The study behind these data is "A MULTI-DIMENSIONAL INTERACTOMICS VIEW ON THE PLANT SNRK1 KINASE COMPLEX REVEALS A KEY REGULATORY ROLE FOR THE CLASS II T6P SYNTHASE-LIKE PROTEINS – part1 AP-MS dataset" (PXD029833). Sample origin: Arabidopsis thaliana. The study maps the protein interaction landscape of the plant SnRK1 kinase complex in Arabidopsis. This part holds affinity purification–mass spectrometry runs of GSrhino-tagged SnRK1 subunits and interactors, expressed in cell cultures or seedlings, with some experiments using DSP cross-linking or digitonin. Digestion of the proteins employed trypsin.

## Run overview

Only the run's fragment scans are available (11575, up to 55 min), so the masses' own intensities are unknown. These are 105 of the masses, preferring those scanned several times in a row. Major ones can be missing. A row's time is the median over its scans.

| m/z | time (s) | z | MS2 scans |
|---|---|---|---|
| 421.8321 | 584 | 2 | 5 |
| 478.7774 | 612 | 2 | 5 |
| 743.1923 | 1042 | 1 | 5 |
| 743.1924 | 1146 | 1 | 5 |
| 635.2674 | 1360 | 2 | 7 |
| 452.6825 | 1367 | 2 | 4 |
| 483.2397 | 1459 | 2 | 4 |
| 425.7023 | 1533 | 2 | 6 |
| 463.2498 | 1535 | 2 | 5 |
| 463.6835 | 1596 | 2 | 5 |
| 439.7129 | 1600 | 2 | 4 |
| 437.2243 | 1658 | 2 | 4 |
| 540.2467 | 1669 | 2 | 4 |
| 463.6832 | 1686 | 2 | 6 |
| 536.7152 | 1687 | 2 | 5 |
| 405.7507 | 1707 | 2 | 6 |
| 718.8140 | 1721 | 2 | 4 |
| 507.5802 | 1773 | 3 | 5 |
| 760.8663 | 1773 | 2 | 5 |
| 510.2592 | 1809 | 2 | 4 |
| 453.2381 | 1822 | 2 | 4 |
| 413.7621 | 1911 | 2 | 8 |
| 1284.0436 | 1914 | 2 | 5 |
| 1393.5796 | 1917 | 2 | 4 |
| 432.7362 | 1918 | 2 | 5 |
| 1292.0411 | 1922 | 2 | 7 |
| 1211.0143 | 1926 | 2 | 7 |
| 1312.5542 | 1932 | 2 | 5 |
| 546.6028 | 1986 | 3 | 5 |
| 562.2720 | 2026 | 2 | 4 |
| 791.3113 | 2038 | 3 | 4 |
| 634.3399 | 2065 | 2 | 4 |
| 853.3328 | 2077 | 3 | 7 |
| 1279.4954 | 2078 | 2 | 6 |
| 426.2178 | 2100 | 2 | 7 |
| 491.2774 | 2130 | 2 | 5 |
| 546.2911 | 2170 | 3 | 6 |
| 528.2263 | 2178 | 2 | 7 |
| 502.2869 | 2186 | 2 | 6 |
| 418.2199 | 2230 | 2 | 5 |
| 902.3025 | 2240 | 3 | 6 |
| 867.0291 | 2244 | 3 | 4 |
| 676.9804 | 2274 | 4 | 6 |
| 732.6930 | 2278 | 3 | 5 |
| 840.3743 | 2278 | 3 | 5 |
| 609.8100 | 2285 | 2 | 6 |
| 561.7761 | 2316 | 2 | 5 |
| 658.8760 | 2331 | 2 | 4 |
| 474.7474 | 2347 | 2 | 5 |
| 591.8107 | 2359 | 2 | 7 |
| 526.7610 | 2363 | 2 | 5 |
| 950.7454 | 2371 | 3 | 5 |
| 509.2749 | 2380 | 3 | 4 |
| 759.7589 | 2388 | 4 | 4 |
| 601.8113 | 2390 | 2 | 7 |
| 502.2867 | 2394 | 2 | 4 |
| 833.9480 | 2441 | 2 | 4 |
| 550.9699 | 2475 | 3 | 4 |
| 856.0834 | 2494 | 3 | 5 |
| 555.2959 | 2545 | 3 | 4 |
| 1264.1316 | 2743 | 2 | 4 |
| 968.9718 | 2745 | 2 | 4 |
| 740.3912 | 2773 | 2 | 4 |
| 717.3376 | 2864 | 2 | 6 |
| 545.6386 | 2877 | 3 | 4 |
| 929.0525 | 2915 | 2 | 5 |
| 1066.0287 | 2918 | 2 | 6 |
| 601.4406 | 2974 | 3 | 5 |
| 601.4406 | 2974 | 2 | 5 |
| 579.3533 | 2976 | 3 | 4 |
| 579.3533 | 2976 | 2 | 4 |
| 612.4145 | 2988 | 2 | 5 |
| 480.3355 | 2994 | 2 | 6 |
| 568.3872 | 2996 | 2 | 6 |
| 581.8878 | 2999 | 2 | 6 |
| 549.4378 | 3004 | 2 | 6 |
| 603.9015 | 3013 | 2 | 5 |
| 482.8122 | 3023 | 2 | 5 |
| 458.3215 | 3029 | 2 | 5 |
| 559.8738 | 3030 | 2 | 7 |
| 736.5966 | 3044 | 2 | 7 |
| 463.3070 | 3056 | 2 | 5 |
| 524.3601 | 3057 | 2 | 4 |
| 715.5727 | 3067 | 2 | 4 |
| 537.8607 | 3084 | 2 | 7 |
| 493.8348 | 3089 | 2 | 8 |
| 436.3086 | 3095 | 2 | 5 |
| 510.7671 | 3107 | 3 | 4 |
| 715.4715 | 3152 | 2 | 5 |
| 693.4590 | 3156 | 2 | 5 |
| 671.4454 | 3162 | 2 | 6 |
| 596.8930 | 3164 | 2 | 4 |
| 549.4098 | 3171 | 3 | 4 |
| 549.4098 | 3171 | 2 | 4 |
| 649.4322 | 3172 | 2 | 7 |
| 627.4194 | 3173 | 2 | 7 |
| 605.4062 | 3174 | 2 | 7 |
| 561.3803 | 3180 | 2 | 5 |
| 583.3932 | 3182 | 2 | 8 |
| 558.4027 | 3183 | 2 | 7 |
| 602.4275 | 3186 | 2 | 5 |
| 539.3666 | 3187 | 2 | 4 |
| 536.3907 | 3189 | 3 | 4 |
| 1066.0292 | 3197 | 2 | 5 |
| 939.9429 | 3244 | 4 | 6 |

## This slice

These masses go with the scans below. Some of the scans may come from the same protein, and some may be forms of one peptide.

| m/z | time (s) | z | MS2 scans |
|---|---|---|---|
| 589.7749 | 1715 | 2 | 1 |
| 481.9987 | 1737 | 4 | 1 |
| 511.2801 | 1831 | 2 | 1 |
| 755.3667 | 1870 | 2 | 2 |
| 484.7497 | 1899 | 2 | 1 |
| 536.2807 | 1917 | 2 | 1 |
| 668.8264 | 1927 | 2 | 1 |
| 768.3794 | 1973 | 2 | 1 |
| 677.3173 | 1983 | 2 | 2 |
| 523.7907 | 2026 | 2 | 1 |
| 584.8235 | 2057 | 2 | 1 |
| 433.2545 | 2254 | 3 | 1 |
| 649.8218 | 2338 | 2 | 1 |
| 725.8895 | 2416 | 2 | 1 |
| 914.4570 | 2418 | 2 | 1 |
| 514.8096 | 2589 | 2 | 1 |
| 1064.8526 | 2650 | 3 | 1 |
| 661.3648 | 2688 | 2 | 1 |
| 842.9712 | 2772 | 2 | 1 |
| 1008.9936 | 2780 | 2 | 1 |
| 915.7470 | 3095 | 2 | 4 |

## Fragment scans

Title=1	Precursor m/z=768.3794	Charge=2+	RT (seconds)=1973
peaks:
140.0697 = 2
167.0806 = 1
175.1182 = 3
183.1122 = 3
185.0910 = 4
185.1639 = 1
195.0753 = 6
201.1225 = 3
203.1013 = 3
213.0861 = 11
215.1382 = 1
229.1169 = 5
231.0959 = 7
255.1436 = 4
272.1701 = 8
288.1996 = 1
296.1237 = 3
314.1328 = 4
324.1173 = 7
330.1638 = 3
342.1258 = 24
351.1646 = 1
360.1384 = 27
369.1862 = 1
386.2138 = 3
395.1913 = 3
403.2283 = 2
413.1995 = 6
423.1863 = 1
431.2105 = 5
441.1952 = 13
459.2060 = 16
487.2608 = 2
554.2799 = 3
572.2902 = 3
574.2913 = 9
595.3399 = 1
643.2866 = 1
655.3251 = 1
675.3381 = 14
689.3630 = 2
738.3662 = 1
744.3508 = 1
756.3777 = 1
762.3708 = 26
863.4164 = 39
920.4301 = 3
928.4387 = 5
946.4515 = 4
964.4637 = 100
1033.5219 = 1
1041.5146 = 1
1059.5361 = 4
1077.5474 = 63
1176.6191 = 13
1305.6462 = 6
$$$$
Plausible peptides:
1) ETEVITTSTSTNPR (confidence 0.99)
Explained peaks:
175.1182,y1
201.1225,int. EV-CO
203.1013,a2
213.0861,b2-H2O
215.1382,int. IT
229.1169,int. EV
231.0959,b2
255.1436,y2-NH3
272.1701,y2
330.1638,int. TEV
342.1258,b3-H2O
360.1384,b3
369.1862,y3-NH3
386.2138,y3
431.2105,a4
441.1952,b4-H2O
459.2060,b4
487.2608,y4
554.2799,b5-H2O
572.2902,b5
574.2913,y5
655.3251,b6-H2O
675.3381,y6
756.3777,b7-H2O
762.3708,y7
863.4164,y8
946.4515,y9-H2O
964.4637,y9
1059.5361,y10-H2O
1077.5474,y10
1176.6191,y11
1305.6462,y12

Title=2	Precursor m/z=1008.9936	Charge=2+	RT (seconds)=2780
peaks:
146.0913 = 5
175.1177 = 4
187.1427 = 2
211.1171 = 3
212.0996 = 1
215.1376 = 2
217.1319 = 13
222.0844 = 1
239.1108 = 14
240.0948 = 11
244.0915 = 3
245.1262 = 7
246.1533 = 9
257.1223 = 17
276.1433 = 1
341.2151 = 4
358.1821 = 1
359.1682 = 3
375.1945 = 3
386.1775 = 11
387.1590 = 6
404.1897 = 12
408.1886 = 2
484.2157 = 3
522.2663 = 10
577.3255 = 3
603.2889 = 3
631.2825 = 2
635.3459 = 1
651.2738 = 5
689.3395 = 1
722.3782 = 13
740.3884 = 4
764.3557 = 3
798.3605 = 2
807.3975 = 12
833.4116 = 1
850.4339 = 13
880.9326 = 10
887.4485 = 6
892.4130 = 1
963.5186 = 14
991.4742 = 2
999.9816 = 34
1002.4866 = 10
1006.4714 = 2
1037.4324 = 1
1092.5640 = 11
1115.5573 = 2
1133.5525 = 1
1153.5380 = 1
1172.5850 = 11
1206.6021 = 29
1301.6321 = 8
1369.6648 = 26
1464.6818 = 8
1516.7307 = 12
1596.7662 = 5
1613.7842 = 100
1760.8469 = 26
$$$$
Plausible peptides:
1) QQFPFYNEIQSIFEAR (confidence 0.99)
Explained peaks:
175.1177,y1
217.1319,int. FP-CO
239.1108,b2-H2O
240.0948,b2-NH3
244.0915,int. NE
245.1262,int. FP
246.1533,y2
257.1223,b2
375.1945,y3
386.1775,b3-H2O
387.1590,b3-NH3
404.1897,b3
408.1886,int. PFY
484.2157,b4-NH3
522.2663,y4
631.2825,b5-NH3
635.3459,y5
651.2738,int. PFYNE
722.3782,y6
764.3557,int. PFYNEI
807.3975,y13²⁺
833.4116,y7-NH3
850.4339,y7
880.9326,y14²⁺
963.5186,y8
999.9816,parent-H2O²⁺
1037.4324,b8-NH3
1092.5640,y9
1206.6021,y10
1369.6648,y11
1516.7307,y12
1596.7662,y13-NH3
1613.7842,y13
1760.8469,y14

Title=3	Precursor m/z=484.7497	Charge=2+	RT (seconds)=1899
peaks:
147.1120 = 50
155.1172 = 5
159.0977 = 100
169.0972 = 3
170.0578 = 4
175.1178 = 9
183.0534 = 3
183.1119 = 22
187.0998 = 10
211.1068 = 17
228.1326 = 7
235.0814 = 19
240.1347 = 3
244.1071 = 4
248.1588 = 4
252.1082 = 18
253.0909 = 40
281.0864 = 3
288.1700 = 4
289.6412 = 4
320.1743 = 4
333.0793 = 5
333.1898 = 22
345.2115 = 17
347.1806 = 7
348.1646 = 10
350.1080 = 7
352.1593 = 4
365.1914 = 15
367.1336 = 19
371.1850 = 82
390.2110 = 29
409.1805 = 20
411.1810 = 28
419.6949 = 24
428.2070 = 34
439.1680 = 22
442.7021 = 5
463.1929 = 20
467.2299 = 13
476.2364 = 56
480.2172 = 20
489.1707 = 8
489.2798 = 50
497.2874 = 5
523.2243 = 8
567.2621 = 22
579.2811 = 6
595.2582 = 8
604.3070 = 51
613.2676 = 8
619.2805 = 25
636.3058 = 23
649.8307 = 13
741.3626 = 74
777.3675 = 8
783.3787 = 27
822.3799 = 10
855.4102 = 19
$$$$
Plausible peptides:
1) LNHDVGWK (confidence 0.99)
Explained peaks:
147.1120,y1
211.1068,b2-NH3
228.1326,b2
244.1071,int. GW
252.1082,int. NH
253.0909,int. HD
333.1898,y2
347.1806,b3-H2O
348.1646,b3-NH3
352.1593,int. HDV
365.1914,b3
367.1336,int. NHD
371.1850,y6²⁺
390.2110,y3
409.1805,int. HDVG
419.6949,y7-NH3²⁺
428.2070,y7²⁺
463.1929,b4-NH3
476.2364,parent-NH3²⁺
480.2172,b4
489.2798,y4
579.2811,b5
604.3070,y5
619.2805,b6-NH3
636.3058,b6
741.3626,y6
822.3799,b7
855.4102,y7

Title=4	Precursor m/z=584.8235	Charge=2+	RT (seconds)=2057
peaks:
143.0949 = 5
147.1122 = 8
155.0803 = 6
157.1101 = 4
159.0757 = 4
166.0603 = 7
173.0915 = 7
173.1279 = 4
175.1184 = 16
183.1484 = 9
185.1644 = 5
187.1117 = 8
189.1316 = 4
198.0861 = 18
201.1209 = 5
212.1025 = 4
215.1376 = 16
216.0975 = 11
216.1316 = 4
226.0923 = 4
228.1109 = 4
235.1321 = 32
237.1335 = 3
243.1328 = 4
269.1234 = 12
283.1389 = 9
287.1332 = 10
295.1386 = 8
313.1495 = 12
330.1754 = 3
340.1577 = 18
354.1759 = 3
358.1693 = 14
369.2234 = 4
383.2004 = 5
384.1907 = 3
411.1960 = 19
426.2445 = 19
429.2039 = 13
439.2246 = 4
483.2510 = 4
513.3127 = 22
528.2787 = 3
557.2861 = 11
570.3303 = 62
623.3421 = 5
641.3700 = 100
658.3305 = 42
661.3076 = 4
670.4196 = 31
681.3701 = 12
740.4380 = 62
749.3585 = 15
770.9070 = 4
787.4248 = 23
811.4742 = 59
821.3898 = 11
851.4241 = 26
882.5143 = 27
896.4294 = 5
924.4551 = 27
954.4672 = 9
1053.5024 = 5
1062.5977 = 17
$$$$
Plausible peptides:
1) AGSAAAVAGPGIGR(+14.02) (confidence 0.70)
2) other (confidence 0.30)
Explained peaks:
155.0803,int. GP
159.0757,int. SA
189.1316,y1
198.0861,b3-H2O
212.1025,int. GPG
216.0975,b3
269.1234,b4-H2O
283.1389,int. AGPG
287.1332,b4
330.1754,a5
340.1577,b5-H2O
358.1693,b5
411.1960,b6-H2O
429.2039,b6
513.3127,y5
528.2787,b7
570.3303,y6
641.3700,y7
740.4380,y8
811.4742,y9
882.5143,y10

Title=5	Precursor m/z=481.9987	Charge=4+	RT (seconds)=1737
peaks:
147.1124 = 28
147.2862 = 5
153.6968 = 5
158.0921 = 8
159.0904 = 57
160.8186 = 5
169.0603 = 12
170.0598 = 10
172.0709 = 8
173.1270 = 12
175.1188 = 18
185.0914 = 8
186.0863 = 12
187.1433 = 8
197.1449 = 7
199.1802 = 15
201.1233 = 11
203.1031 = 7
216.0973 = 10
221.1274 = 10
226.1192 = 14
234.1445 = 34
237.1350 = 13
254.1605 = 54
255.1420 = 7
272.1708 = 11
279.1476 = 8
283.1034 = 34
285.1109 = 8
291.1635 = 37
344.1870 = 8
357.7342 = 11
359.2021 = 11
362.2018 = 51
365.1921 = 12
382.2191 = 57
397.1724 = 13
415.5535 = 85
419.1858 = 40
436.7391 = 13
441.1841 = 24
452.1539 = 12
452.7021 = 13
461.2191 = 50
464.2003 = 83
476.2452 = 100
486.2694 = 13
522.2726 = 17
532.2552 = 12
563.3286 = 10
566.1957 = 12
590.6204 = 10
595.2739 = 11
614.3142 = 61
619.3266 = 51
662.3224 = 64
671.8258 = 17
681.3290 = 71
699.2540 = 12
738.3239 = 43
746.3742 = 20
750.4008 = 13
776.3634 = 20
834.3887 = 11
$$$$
Plausible peptides:
1) RPQPSDSERPRPYSPR (confidence 0.98)
Explained peaks:
158.0921,y1-NH3
175.1188,y1
237.1350,b2-NH3
254.1605,b2
255.1420,y2-NH3
272.1708,y2
359.2021,y3
365.1921,b3-NH3
382.2191,b3
415.5535,y10³⁺
436.7391,y7²⁺
614.3142,y10-NH3²⁺
671.8258,y11-NH3²⁺
681.3290,b6

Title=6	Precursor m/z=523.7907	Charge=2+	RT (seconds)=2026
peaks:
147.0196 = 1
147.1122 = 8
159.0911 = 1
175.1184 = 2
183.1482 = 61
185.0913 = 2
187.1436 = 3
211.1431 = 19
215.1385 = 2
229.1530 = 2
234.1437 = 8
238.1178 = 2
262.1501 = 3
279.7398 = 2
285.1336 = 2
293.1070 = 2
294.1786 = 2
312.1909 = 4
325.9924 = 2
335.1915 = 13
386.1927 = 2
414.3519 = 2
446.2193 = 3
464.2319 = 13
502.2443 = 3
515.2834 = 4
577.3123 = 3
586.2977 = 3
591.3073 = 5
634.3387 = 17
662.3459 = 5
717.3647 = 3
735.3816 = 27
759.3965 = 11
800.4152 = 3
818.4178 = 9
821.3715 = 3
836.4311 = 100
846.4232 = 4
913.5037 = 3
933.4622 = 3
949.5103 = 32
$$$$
Plausible peptides:
1) PLTTGIETSK (confidence 0.99)
Explained peaks:
147.1122,y1
183.1482,a2
187.1436,int. LT-CO
211.1431,b2
215.1385,int. LT
234.1437,y2
294.1786,b3-H2O
312.1909,b3
335.1915,y3
446.2193,y4-H2O
464.2319,y4
577.3123,y5
634.3387,y6
735.3816,y7
818.4178,y8-H2O
836.4311,y8
949.5103,y9

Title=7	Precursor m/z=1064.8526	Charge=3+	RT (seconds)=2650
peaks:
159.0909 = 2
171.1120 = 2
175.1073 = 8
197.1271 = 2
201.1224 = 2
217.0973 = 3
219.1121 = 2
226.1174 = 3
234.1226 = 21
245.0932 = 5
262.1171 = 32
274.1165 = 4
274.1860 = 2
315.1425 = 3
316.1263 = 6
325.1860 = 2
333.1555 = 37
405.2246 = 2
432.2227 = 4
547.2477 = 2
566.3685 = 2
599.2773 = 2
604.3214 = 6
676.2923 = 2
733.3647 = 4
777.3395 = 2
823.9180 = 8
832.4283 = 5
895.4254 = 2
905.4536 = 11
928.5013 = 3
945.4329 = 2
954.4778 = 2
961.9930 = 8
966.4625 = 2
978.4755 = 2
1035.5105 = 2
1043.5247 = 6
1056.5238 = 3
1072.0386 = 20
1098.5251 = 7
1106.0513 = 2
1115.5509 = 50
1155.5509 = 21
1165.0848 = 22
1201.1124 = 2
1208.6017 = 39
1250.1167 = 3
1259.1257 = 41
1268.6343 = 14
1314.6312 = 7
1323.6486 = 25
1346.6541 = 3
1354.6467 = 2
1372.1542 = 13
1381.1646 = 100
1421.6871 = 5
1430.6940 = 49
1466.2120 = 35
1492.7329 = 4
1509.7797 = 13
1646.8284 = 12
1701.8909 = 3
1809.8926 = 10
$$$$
Plausible peptides:
1) NFAVDETSVSGYIYHQLLGHEVEAQMVR (confidence 0.99)
Explained peaks:
171.1120,int. AV
219.1121,int. FA
234.1226,a2
245.0932,b2-NH3
262.1171,b2
274.1860,y2
315.1425,b3-H2O
316.1263,b3-NH3
333.1555,b3
405.2246,y3
432.2227,b4
547.2477,b5
604.3214,y5
676.2923,b6
733.3647,y6
777.3395,b7
823.9180,y14²⁺
832.4283,y7
905.4536,y15²⁺
945.4329,b9-H2O
961.9930,y16²⁺
1043.5247,y17²⁺
1072.0386,y18²⁺
1098.5251,y9
1115.5509,y19²⁺
1155.5509,y10
1165.0848,y20²⁺
1208.6017,y21²⁺
1250.1167,y22-H2O²⁺
1259.1257,y22²⁺
1268.6343,y11
1314.6312,y23-H2O²⁺
1323.6486,y23²⁺
1372.1542,y24-H2O²⁺
1381.1646,y24²⁺
1421.6871,y25-H2O²⁺
1430.6940,y25²⁺
1466.2120,y26²⁺
1509.7797,y13
1646.8284,y14
1809.8926,y15

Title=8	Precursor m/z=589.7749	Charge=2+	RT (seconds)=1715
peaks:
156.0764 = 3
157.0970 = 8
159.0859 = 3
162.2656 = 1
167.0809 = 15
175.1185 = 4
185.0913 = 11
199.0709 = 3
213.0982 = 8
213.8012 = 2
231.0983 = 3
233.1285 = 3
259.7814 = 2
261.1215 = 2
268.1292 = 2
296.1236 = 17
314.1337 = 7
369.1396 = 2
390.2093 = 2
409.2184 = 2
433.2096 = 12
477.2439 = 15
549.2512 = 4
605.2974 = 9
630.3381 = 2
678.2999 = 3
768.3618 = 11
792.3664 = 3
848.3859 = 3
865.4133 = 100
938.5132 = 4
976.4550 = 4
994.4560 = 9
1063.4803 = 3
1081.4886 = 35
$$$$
Plausible peptides:
1) PSEPYQSQSR (confidence 0.99)
Explained peaks:
157.0970,a2
167.0809,b2-H2O
175.1185,y1
185.0913,b2
233.1285,int. PY-CO
261.1215,int. PY
296.1236,b3-H2O
314.1337,b3
390.2093,y3
433.2096,y7²⁺
477.2439,y4
605.2974,y5
768.3618,y6
848.3859,y7-NH3
865.4133,y7
994.4560,y8
1063.4803,y9-H2O
1081.4886,y9

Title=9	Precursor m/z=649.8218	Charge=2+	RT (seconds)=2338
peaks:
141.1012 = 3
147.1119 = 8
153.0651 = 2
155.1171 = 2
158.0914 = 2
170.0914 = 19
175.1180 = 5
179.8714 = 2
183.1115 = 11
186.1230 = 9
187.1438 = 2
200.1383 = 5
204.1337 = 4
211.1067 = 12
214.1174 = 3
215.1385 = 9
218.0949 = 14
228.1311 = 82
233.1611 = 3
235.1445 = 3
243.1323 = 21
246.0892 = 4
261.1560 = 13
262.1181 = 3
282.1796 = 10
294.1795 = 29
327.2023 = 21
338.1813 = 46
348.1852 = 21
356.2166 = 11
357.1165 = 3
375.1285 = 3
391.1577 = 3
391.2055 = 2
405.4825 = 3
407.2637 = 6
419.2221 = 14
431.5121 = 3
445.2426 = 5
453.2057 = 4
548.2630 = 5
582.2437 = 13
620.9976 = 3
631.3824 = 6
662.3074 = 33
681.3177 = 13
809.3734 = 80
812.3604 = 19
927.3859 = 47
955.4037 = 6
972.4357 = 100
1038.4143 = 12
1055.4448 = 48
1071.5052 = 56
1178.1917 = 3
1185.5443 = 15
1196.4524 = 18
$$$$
Plausible peptides:
1) INVYFNEASGGK (confidence 0.99)
Explained peaks:
147.1119,y1
186.1230,y2-H2O
200.1383,a2
204.1337,y2
211.1067,b2-NH3
214.1174,int. NV
228.1311,b2
261.1560,y3
262.1181,int. FN
327.2023,b3
348.1852,y4
391.1577,int. FNE
419.2221,y5
548.2630,y6
662.3074,y7
809.3734,y8
955.4037,y9-NH3
972.4357,y9
1071.5052,y10
1185.5443,y11
Probable co-eluting peptide: NMQDMVEDYR [z=2] - y1 175.1180, b2 246.0892, y2 338.1813, y3 453.2057, y4 582.2437, y5 681.3177, y6 812.3604, y7 927.3859, y8 1055.4448

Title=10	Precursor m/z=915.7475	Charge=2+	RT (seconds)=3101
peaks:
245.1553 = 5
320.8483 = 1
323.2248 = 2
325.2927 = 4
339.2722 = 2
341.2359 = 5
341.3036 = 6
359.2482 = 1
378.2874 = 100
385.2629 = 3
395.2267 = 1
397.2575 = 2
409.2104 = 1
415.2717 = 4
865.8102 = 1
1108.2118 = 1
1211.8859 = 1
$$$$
Plausible peptides: none found

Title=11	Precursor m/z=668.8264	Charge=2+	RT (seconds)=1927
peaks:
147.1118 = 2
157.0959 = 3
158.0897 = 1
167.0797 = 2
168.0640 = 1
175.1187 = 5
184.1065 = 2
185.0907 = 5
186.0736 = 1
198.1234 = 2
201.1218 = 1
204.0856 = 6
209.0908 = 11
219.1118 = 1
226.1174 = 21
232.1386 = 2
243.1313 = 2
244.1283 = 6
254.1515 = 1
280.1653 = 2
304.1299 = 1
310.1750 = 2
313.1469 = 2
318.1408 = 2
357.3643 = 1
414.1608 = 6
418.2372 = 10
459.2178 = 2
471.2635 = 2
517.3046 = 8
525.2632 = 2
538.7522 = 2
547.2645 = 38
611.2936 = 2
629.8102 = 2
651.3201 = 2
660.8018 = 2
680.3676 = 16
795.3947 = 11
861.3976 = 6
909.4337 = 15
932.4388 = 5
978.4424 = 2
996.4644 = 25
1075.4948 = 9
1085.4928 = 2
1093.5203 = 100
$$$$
Plausible peptides:
1) DKPSNDYVSVGR (confidence 0.99)
Explained peaks:
157.0959,int. VG
158.0897,y1-NH3
167.0797,int. PS-H2O
175.1187,y1
185.0907,int. PS
226.1174,b2-H2O
232.1386,y2
244.1283,b2
414.1608,int. PSND
418.2372,y4
517.3046,y5
538.7522,y10-NH3²⁺
547.2645,y10²⁺
680.3676,y6
795.3947,y7
909.4337,y8
996.4644,y9
1093.5203,y10

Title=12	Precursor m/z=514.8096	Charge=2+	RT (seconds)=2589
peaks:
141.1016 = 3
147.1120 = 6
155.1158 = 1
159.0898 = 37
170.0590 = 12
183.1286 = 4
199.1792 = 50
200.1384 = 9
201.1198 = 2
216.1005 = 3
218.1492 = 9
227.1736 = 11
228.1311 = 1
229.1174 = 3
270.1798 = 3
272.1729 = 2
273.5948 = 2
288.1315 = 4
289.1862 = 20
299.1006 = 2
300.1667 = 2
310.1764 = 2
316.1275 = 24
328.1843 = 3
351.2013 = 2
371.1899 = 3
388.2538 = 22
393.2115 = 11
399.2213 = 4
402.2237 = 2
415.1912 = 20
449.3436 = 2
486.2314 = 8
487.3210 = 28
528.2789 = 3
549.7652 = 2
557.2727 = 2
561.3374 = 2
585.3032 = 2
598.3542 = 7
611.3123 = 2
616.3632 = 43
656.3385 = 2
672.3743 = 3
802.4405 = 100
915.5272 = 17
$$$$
Plausible peptides:
1) LLWEVVAAK (confidence 0.99)
Explained peaks:
147.1120,y1
159.0898,imm. W
199.1792,a2
200.1384,y2-H2O
201.1198,y2-NH3
218.1492,y2
227.1736,b2
229.1174,int. EV
270.1798,int. VVA
272.1729,int. LW-CO
288.1315,int. WE-CO
289.1862,y3
300.1667,int. LW
310.1764,int. EVV-H2O
316.1275,int. WE
328.1843,int. EVV
388.2538,y4
393.2115,y7-NH3²⁺
399.2213,int. EVVA
487.3210,y5
528.2789,int. LWEV
598.3542,y6-H2O
616.3632,y6
802.4405,y7
915.5272,y8

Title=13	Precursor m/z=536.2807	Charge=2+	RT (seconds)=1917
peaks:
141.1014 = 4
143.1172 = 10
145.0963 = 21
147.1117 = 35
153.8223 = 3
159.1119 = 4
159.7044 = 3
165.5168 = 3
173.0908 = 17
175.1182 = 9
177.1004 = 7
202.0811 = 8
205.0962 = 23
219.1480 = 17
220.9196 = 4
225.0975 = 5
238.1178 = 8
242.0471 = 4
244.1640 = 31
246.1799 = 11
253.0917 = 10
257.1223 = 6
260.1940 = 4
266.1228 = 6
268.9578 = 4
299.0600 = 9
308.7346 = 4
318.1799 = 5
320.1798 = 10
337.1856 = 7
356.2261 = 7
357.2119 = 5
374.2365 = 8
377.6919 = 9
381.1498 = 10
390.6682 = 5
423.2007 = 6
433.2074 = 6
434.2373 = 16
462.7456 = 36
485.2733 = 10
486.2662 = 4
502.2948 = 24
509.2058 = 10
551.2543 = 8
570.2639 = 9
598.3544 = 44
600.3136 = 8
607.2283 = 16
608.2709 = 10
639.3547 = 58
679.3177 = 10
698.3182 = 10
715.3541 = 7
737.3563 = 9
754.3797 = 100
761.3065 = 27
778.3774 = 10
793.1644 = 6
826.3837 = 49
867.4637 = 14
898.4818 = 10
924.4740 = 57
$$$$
Plausible peptides:
1) FGIDHQQVK (confidence 0.99)
Explained peaks:
147.1117,y1
177.1004,a2
205.0962,b2
225.0975,int. DH-CO
246.1799,y2
253.0917,int. DH
257.1223,int. QQ
266.1228,int. HQ
318.1799,b3
320.1798,y5²⁺
356.2261,y3-H2O
357.2119,y3-NH3
374.2365,y3
377.6919,y6²⁺
381.1498,int. DHQ
433.2074,b4
434.2373,y7²⁺
462.7456,y8²⁺
485.2733,y4-NH3
502.2948,y4
509.2058,int. DHQQ
570.2639,b5
639.3547,y5
698.3182,b6
737.3563,y6-NH3
754.3797,y6
826.3837,b7
867.4637,y7
924.4740,y8

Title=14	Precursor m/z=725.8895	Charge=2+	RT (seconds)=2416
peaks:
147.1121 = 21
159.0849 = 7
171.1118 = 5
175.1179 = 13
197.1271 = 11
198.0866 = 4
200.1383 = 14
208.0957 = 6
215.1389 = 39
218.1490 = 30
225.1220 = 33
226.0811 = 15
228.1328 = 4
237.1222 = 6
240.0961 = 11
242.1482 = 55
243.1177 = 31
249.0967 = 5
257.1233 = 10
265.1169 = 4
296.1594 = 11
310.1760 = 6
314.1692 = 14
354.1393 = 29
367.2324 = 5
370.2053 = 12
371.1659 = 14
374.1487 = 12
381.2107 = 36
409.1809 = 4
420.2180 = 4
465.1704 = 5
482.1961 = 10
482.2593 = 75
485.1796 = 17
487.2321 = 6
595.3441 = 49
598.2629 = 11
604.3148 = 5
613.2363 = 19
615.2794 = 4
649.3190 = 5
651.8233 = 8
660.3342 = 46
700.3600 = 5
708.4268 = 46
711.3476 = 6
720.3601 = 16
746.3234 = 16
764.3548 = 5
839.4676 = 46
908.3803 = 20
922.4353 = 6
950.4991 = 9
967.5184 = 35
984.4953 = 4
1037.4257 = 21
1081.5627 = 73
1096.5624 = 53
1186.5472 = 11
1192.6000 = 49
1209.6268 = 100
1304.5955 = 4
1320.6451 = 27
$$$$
Plausible peptides:
1) IQQNQMLITYAK (confidence 0.99)
Explained peaks:
147.1121,y1
197.1271,int. IT-H2O
200.1383,y2-H2O
215.1389,int. IT
218.1490,y2
225.1220,b2-NH3
237.1222,int. TY-CO
242.1482,b2
257.1233,int. QQ
265.1169,int. TY
370.2053,b3
371.1659,int. QQN
374.1487,int. NQM
381.2107,y3
482.2593,y4
487.2321,int. NQML
595.3441,y5
660.3342,y11-H2O²⁺
708.4268,y6
839.4676,y7
950.4991,y8-NH3
967.5184,y8
1081.5627,y9
1192.6000,y10-NH3
1209.6268,y10
1320.6451,y11-NH3

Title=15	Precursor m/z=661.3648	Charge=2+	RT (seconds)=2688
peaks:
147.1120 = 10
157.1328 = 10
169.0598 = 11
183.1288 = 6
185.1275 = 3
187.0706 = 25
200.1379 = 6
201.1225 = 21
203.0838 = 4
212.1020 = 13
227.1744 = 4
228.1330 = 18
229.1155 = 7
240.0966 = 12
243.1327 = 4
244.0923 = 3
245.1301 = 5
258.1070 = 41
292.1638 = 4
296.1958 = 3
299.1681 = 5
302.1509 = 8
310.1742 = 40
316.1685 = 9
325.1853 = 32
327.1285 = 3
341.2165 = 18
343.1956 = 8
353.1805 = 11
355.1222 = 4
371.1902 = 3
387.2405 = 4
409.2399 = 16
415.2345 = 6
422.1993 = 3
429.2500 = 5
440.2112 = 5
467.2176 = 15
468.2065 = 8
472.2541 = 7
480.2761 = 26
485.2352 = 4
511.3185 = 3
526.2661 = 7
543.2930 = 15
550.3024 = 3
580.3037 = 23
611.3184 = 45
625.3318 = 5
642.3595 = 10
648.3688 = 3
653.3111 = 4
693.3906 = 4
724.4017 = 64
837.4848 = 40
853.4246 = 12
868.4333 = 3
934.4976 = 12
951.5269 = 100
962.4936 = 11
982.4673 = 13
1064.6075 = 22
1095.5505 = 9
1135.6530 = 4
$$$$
Plausible peptides:
1) EGAINLLMAVYK (confidence 0.99)
Explained peaks:
147.1120,y1
157.1328,int. AI-CO
169.0598,b2-H2O
185.1275,int. AI
187.0706,b2
200.1379,int. IN-CO
203.0838,int. MA
227.1744,int. LL
228.1330,int. IN
240.0966,b3-H2O
245.1301,int. LM
258.1070,b3
292.1638,y2-H2O
299.1681,int. AIN
302.1509,int. MAV
310.1742,y2
316.1685,int. LMA
341.2165,int. INL
343.1956,a4
353.1805,b4-H2O
371.1902,b4
409.2399,y3
415.2345,int. LMAV
429.2500,int. LLMA
467.2176,b5-H2O
468.2065,b5-NH3
472.2541,int. NLLM
480.2761,y4
485.2352,b5
580.3037,b6-H2O
611.3184,y5
693.3906,b7-H2O
724.4017,y6
837.4848,y7
934.4976,y8-NH3
951.5269,y8
1064.6075,y9
1135.6530,y10

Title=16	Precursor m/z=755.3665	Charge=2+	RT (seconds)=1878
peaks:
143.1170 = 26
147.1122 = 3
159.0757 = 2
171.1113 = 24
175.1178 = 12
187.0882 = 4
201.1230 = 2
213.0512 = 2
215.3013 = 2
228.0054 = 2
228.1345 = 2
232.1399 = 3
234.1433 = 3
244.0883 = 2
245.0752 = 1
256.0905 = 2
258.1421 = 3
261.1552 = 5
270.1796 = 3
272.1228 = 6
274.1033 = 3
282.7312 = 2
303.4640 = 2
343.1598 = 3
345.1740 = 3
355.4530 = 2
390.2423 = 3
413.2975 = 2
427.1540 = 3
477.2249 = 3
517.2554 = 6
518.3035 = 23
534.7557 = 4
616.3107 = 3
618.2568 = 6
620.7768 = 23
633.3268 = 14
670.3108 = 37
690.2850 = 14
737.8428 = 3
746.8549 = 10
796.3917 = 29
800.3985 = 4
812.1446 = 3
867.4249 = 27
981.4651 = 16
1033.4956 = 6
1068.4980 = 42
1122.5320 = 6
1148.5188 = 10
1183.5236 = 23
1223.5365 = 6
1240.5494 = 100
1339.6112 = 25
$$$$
Plausible peptides:
1) GIVGDSNAYDQSKR (confidence 0.99)
Explained peaks:
143.1170,a2
171.1113,b2
175.1178,y1
270.1796,b3
272.1228,int. VGD
390.2423,y3
518.3035,y4
534.7557,y9²⁺
620.7768,y11²⁺
633.3268,y5
670.3108,y12²⁺
746.8549,parent-NH3²⁺
796.3917,y6
867.4249,y7
981.4651,y8
1068.4980,y9
1183.5236,y10
1240.5494,y11
1339.6112,y12

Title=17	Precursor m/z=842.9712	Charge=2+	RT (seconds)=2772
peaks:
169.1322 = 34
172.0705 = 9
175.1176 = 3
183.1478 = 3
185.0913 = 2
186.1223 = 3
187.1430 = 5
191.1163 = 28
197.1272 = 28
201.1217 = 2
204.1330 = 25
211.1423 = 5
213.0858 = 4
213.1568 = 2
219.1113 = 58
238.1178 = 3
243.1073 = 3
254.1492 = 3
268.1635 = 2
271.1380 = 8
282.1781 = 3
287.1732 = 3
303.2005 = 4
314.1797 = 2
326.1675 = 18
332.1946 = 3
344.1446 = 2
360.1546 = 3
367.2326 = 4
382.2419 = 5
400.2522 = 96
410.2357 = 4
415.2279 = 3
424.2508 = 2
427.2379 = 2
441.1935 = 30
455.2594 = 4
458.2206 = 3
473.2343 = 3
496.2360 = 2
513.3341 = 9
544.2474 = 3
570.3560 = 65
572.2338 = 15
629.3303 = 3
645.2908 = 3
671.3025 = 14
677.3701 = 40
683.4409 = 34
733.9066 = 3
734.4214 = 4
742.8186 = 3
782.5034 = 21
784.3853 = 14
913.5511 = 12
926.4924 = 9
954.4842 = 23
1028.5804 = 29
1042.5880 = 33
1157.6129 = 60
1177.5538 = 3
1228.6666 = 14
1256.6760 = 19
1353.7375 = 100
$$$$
Plausible peptides:
1) FALPVEDMVLGLPVGK (confidence 0.99)
Explained peaks:
169.1322,int. PV-CO
183.1478,int. LP-CO
186.1223,y2-H2O
191.1163,a2
197.1272,int. PV
204.1330,y2
211.1423,int. LP
213.1568,int. VL
219.1113,b2
254.1492,int. PVG
268.1635,int. GLP
282.1781,int. ALP
303.2005,y3
314.1797,b3-H2O
326.1675,int. PVE
332.1946,b3
344.1446,int. VED
367.2326,int. GLPV
382.2419,y4-H2O
400.2522,y4
441.1935,int. PVED
513.3341,y5
570.3560,y6
572.2338,int. PVEDM
671.3025,int. PVEDMV
677.3701,y13²⁺
683.4409,y7
733.9066,y14²⁺
782.5034,y8
913.5511,y9
1028.5804,y10
1157.6129,y11
1256.6760,y12
1353.7375,y13

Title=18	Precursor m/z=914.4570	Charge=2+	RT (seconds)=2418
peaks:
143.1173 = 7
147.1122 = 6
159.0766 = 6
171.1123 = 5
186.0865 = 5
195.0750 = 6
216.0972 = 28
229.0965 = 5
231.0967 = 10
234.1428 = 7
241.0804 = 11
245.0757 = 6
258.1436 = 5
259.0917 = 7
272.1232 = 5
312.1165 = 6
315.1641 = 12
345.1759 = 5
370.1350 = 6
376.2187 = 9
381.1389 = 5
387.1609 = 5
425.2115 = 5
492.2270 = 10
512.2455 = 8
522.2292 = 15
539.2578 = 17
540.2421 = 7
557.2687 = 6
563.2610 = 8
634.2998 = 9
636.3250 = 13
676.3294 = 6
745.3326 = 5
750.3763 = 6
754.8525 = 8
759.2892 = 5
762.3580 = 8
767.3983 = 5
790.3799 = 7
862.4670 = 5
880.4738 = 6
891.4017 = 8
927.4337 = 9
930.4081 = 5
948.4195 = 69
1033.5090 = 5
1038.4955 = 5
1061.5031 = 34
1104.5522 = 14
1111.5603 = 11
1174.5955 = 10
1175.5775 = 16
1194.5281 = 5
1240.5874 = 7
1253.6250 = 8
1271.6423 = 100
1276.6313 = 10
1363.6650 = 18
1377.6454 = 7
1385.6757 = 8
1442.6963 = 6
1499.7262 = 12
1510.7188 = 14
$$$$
Plausible peptides:
1) GLGTGGNPLLGEQAAEESK (confidence 0.99)
Explained peaks:
143.1173,a2
147.1122,y1
159.0766,int. GT
171.1123,b2
216.0972,int. GTG
231.0967,int. EE-CO
234.1428,y2
241.0804,int. EE-H2O
259.0917,int. EE
272.1232,int. AAE
345.1759,y3-H2O
425.2115,b6-H2O
492.2270,y4
539.2578,b7-H2O
540.2421,b7-NH3
557.2687,b7
563.2610,y5
634.2998,y6
636.3250,y12²⁺
745.3326,y7-NH3
750.3763,y15²⁺
762.3580,y7
767.3983,b9
862.4670,b10-H2O
880.4738,b10
891.4017,y8
930.4081,y9-H2O
948.4195,y9
1061.5031,y10
1174.5955,y11
1253.6250,y12-H2O
1271.6423,y12
1385.6757,y13
1442.6963,y14
1499.7262,y15

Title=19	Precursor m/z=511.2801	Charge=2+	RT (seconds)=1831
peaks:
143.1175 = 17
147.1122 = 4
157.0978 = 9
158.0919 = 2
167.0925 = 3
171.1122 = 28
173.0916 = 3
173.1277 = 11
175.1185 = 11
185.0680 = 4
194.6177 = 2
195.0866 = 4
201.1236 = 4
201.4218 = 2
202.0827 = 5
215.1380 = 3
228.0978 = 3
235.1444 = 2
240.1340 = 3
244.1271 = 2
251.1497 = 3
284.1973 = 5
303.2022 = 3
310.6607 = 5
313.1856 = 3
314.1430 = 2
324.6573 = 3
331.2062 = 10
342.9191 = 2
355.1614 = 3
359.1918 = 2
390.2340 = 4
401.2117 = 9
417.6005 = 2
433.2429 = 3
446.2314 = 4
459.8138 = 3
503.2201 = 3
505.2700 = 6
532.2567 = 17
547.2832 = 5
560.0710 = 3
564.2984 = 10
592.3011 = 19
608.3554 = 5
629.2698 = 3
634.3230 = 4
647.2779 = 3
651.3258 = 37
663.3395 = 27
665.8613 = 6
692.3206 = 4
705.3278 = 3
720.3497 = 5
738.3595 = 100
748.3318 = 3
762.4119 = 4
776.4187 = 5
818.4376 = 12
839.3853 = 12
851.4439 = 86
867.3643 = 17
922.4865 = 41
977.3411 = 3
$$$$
Plausible peptides:
1) VALSSSSSGVK (confidence 0.99)
Explained peaks:
143.1175,a2
147.1122,y1
157.0978,int. GV
171.1122,b2
173.1277,int. LS-CO
201.1236,int. LS
244.1271,int. SGV
284.1973,b3
303.2022,y3
359.1918,int. ALSS
390.2340,y4
564.2984,y6
651.3258,y7
720.3497,y8-H2O
738.3595,y8
851.4439,y9
922.4865,y10
Probable co-eluting peptide: EKDVGHGYDMPER [z=3] - y1 175.1185, y3 401.2117, y4 532.2567, y5 647.2779, y7 867.3643

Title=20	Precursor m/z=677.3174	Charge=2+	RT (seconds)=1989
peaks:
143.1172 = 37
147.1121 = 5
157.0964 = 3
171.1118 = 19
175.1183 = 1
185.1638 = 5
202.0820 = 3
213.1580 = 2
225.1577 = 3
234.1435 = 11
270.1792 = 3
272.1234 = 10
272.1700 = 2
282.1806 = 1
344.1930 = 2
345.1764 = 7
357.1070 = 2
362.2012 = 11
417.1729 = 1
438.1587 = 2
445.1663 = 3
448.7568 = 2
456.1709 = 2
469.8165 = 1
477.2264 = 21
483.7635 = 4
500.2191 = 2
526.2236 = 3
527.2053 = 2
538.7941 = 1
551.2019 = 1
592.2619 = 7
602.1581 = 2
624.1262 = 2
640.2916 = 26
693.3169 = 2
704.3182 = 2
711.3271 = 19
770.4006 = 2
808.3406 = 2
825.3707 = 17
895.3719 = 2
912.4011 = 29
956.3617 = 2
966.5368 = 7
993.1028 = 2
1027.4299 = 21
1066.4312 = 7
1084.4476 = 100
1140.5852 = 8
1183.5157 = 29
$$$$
Against scan 16, this peptide measures about 156.10 Da lighter. The peaks in common include that scan's b2 and b3. Moved by the same mass: that scan's y3 to 234.1435 (y2 here), y4 to 362.2012 (y3 here), y5 to 477.2264 (y4 here), y6 to 640.2916 (y5 here), y7 to 711.3271 (y6 here).
Plausible peptides:
1) GIVGDSNAYDQSK (confidence 0.99)
Explained peaks:
143.1172,a2
147.1121,y1
157.0964,int. VG
171.1118,b2
185.1638,int. IV-CO
202.0820,int. SN
213.1580,int. IV
234.1435,y2
270.1792,b3
272.1234,int. VGD
344.1930,y3-H2O
345.1764,y3-NH3
362.2012,y3
477.2264,y4
592.2619,y11²⁺
640.2916,y5
693.3169,y6-H2O
711.3271,y6
808.3406,y7-NH3
825.3707,y7
895.3719,y8-NH3
912.4011,y8
1027.4299,y9
1066.4312,y10-H2O
1084.4476,y10
1183.5157,y11

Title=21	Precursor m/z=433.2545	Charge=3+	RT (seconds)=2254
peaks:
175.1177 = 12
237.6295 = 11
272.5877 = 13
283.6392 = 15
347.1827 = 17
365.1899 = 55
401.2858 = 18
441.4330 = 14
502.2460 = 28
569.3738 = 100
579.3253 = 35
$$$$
Plausible peptides:
1) HNLHLNPALIR (confidence 0.99)
Explained peaks:
175.1177,y1
347.1827,b3-H2O
365.1899,b3
401.2858,y3
502.2460,b4
569.3738,y5

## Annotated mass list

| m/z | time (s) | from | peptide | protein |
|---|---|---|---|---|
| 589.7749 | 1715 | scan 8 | PSEPYQSQSR | XRN3 |
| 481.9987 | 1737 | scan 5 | RPQPSDSERPRPYSPR | Similarity to transcription regulator (Q9FK48) |
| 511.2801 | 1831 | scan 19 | VALSSSSSGVK | BZIP30 |
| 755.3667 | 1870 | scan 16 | GIVGDSNAYDQSKR | AT3G21215 protein (Q9ASW4) |
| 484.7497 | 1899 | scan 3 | LNHDVGWK | XRN3 |
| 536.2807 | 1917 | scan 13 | FGIDHQQVK | AHL13 |
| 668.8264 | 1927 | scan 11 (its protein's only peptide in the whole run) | DKPSNDYVSVGR | AGO5 (rests on one peptide) |
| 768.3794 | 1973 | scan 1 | ETEVITTSTSTNPR | GT-3A |
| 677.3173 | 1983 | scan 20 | GIVGDSNAYDQSK | AT3G21215 protein (Q9ASW4) |
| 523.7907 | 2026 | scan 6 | PLTTGIETSK | - |
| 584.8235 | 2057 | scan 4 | AGSAAAVAGPGIGR(+14.02) (uncertain) | Small nuclear ribonucleoprotein-associated protein (A0A384KCA8), if the peptide is right |
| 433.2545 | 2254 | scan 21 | HNLHLNPALIR | BZIP30 |
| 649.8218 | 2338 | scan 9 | INVYFNEASGGK | TUBB9 |
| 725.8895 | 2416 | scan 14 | IQQNQMLITYAK | U1A |
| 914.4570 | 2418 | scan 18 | GLGTGGNPLLGEQAAEESK | FTSZ1 |
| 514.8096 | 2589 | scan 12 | LLWEVVAAK | GT-3A |
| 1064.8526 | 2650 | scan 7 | NFAVDETSVSGYIYHQLLGHEVEAQMVR | UPF1 |
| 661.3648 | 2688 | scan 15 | EGAINLLMAVYK | XRN3 |
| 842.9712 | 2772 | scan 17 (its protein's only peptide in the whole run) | FALPVEDMVLGLPVGK | NIA2 (rests on one peptide) |
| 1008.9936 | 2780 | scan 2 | QQFPFYNEIQSIFEAR | GT-3A |
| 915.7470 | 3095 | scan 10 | unlabelled | - |

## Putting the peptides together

- Scans 1, 2 and 12: 3 peptides of Trihelix transcription factor GT-3a (GT-3A, Q9SDW0). These scans cover residues 79-87, 124-139 and 192-205 of its 323 residues.
- Scans 3, 8 and 15: 3 peptides of 5'-3' exoribonuclease 3 (XRN3, Q9FQ03). These scans cover residues 182-189, 358-369 and 938-947 of its 1020 residues.
- Scans 16 and 20: 2 peptides of AT3G21215 protein (At3g21215, Q9ASW4). These scans cover residues 143-156 of its 339 residues.
- Scans 19 and 21: 2 peptides of bZIP transcription factor 30 (BZIP30, Q9SIG8). These scans cover residues 30-40 and 272-282 of its 519 residues.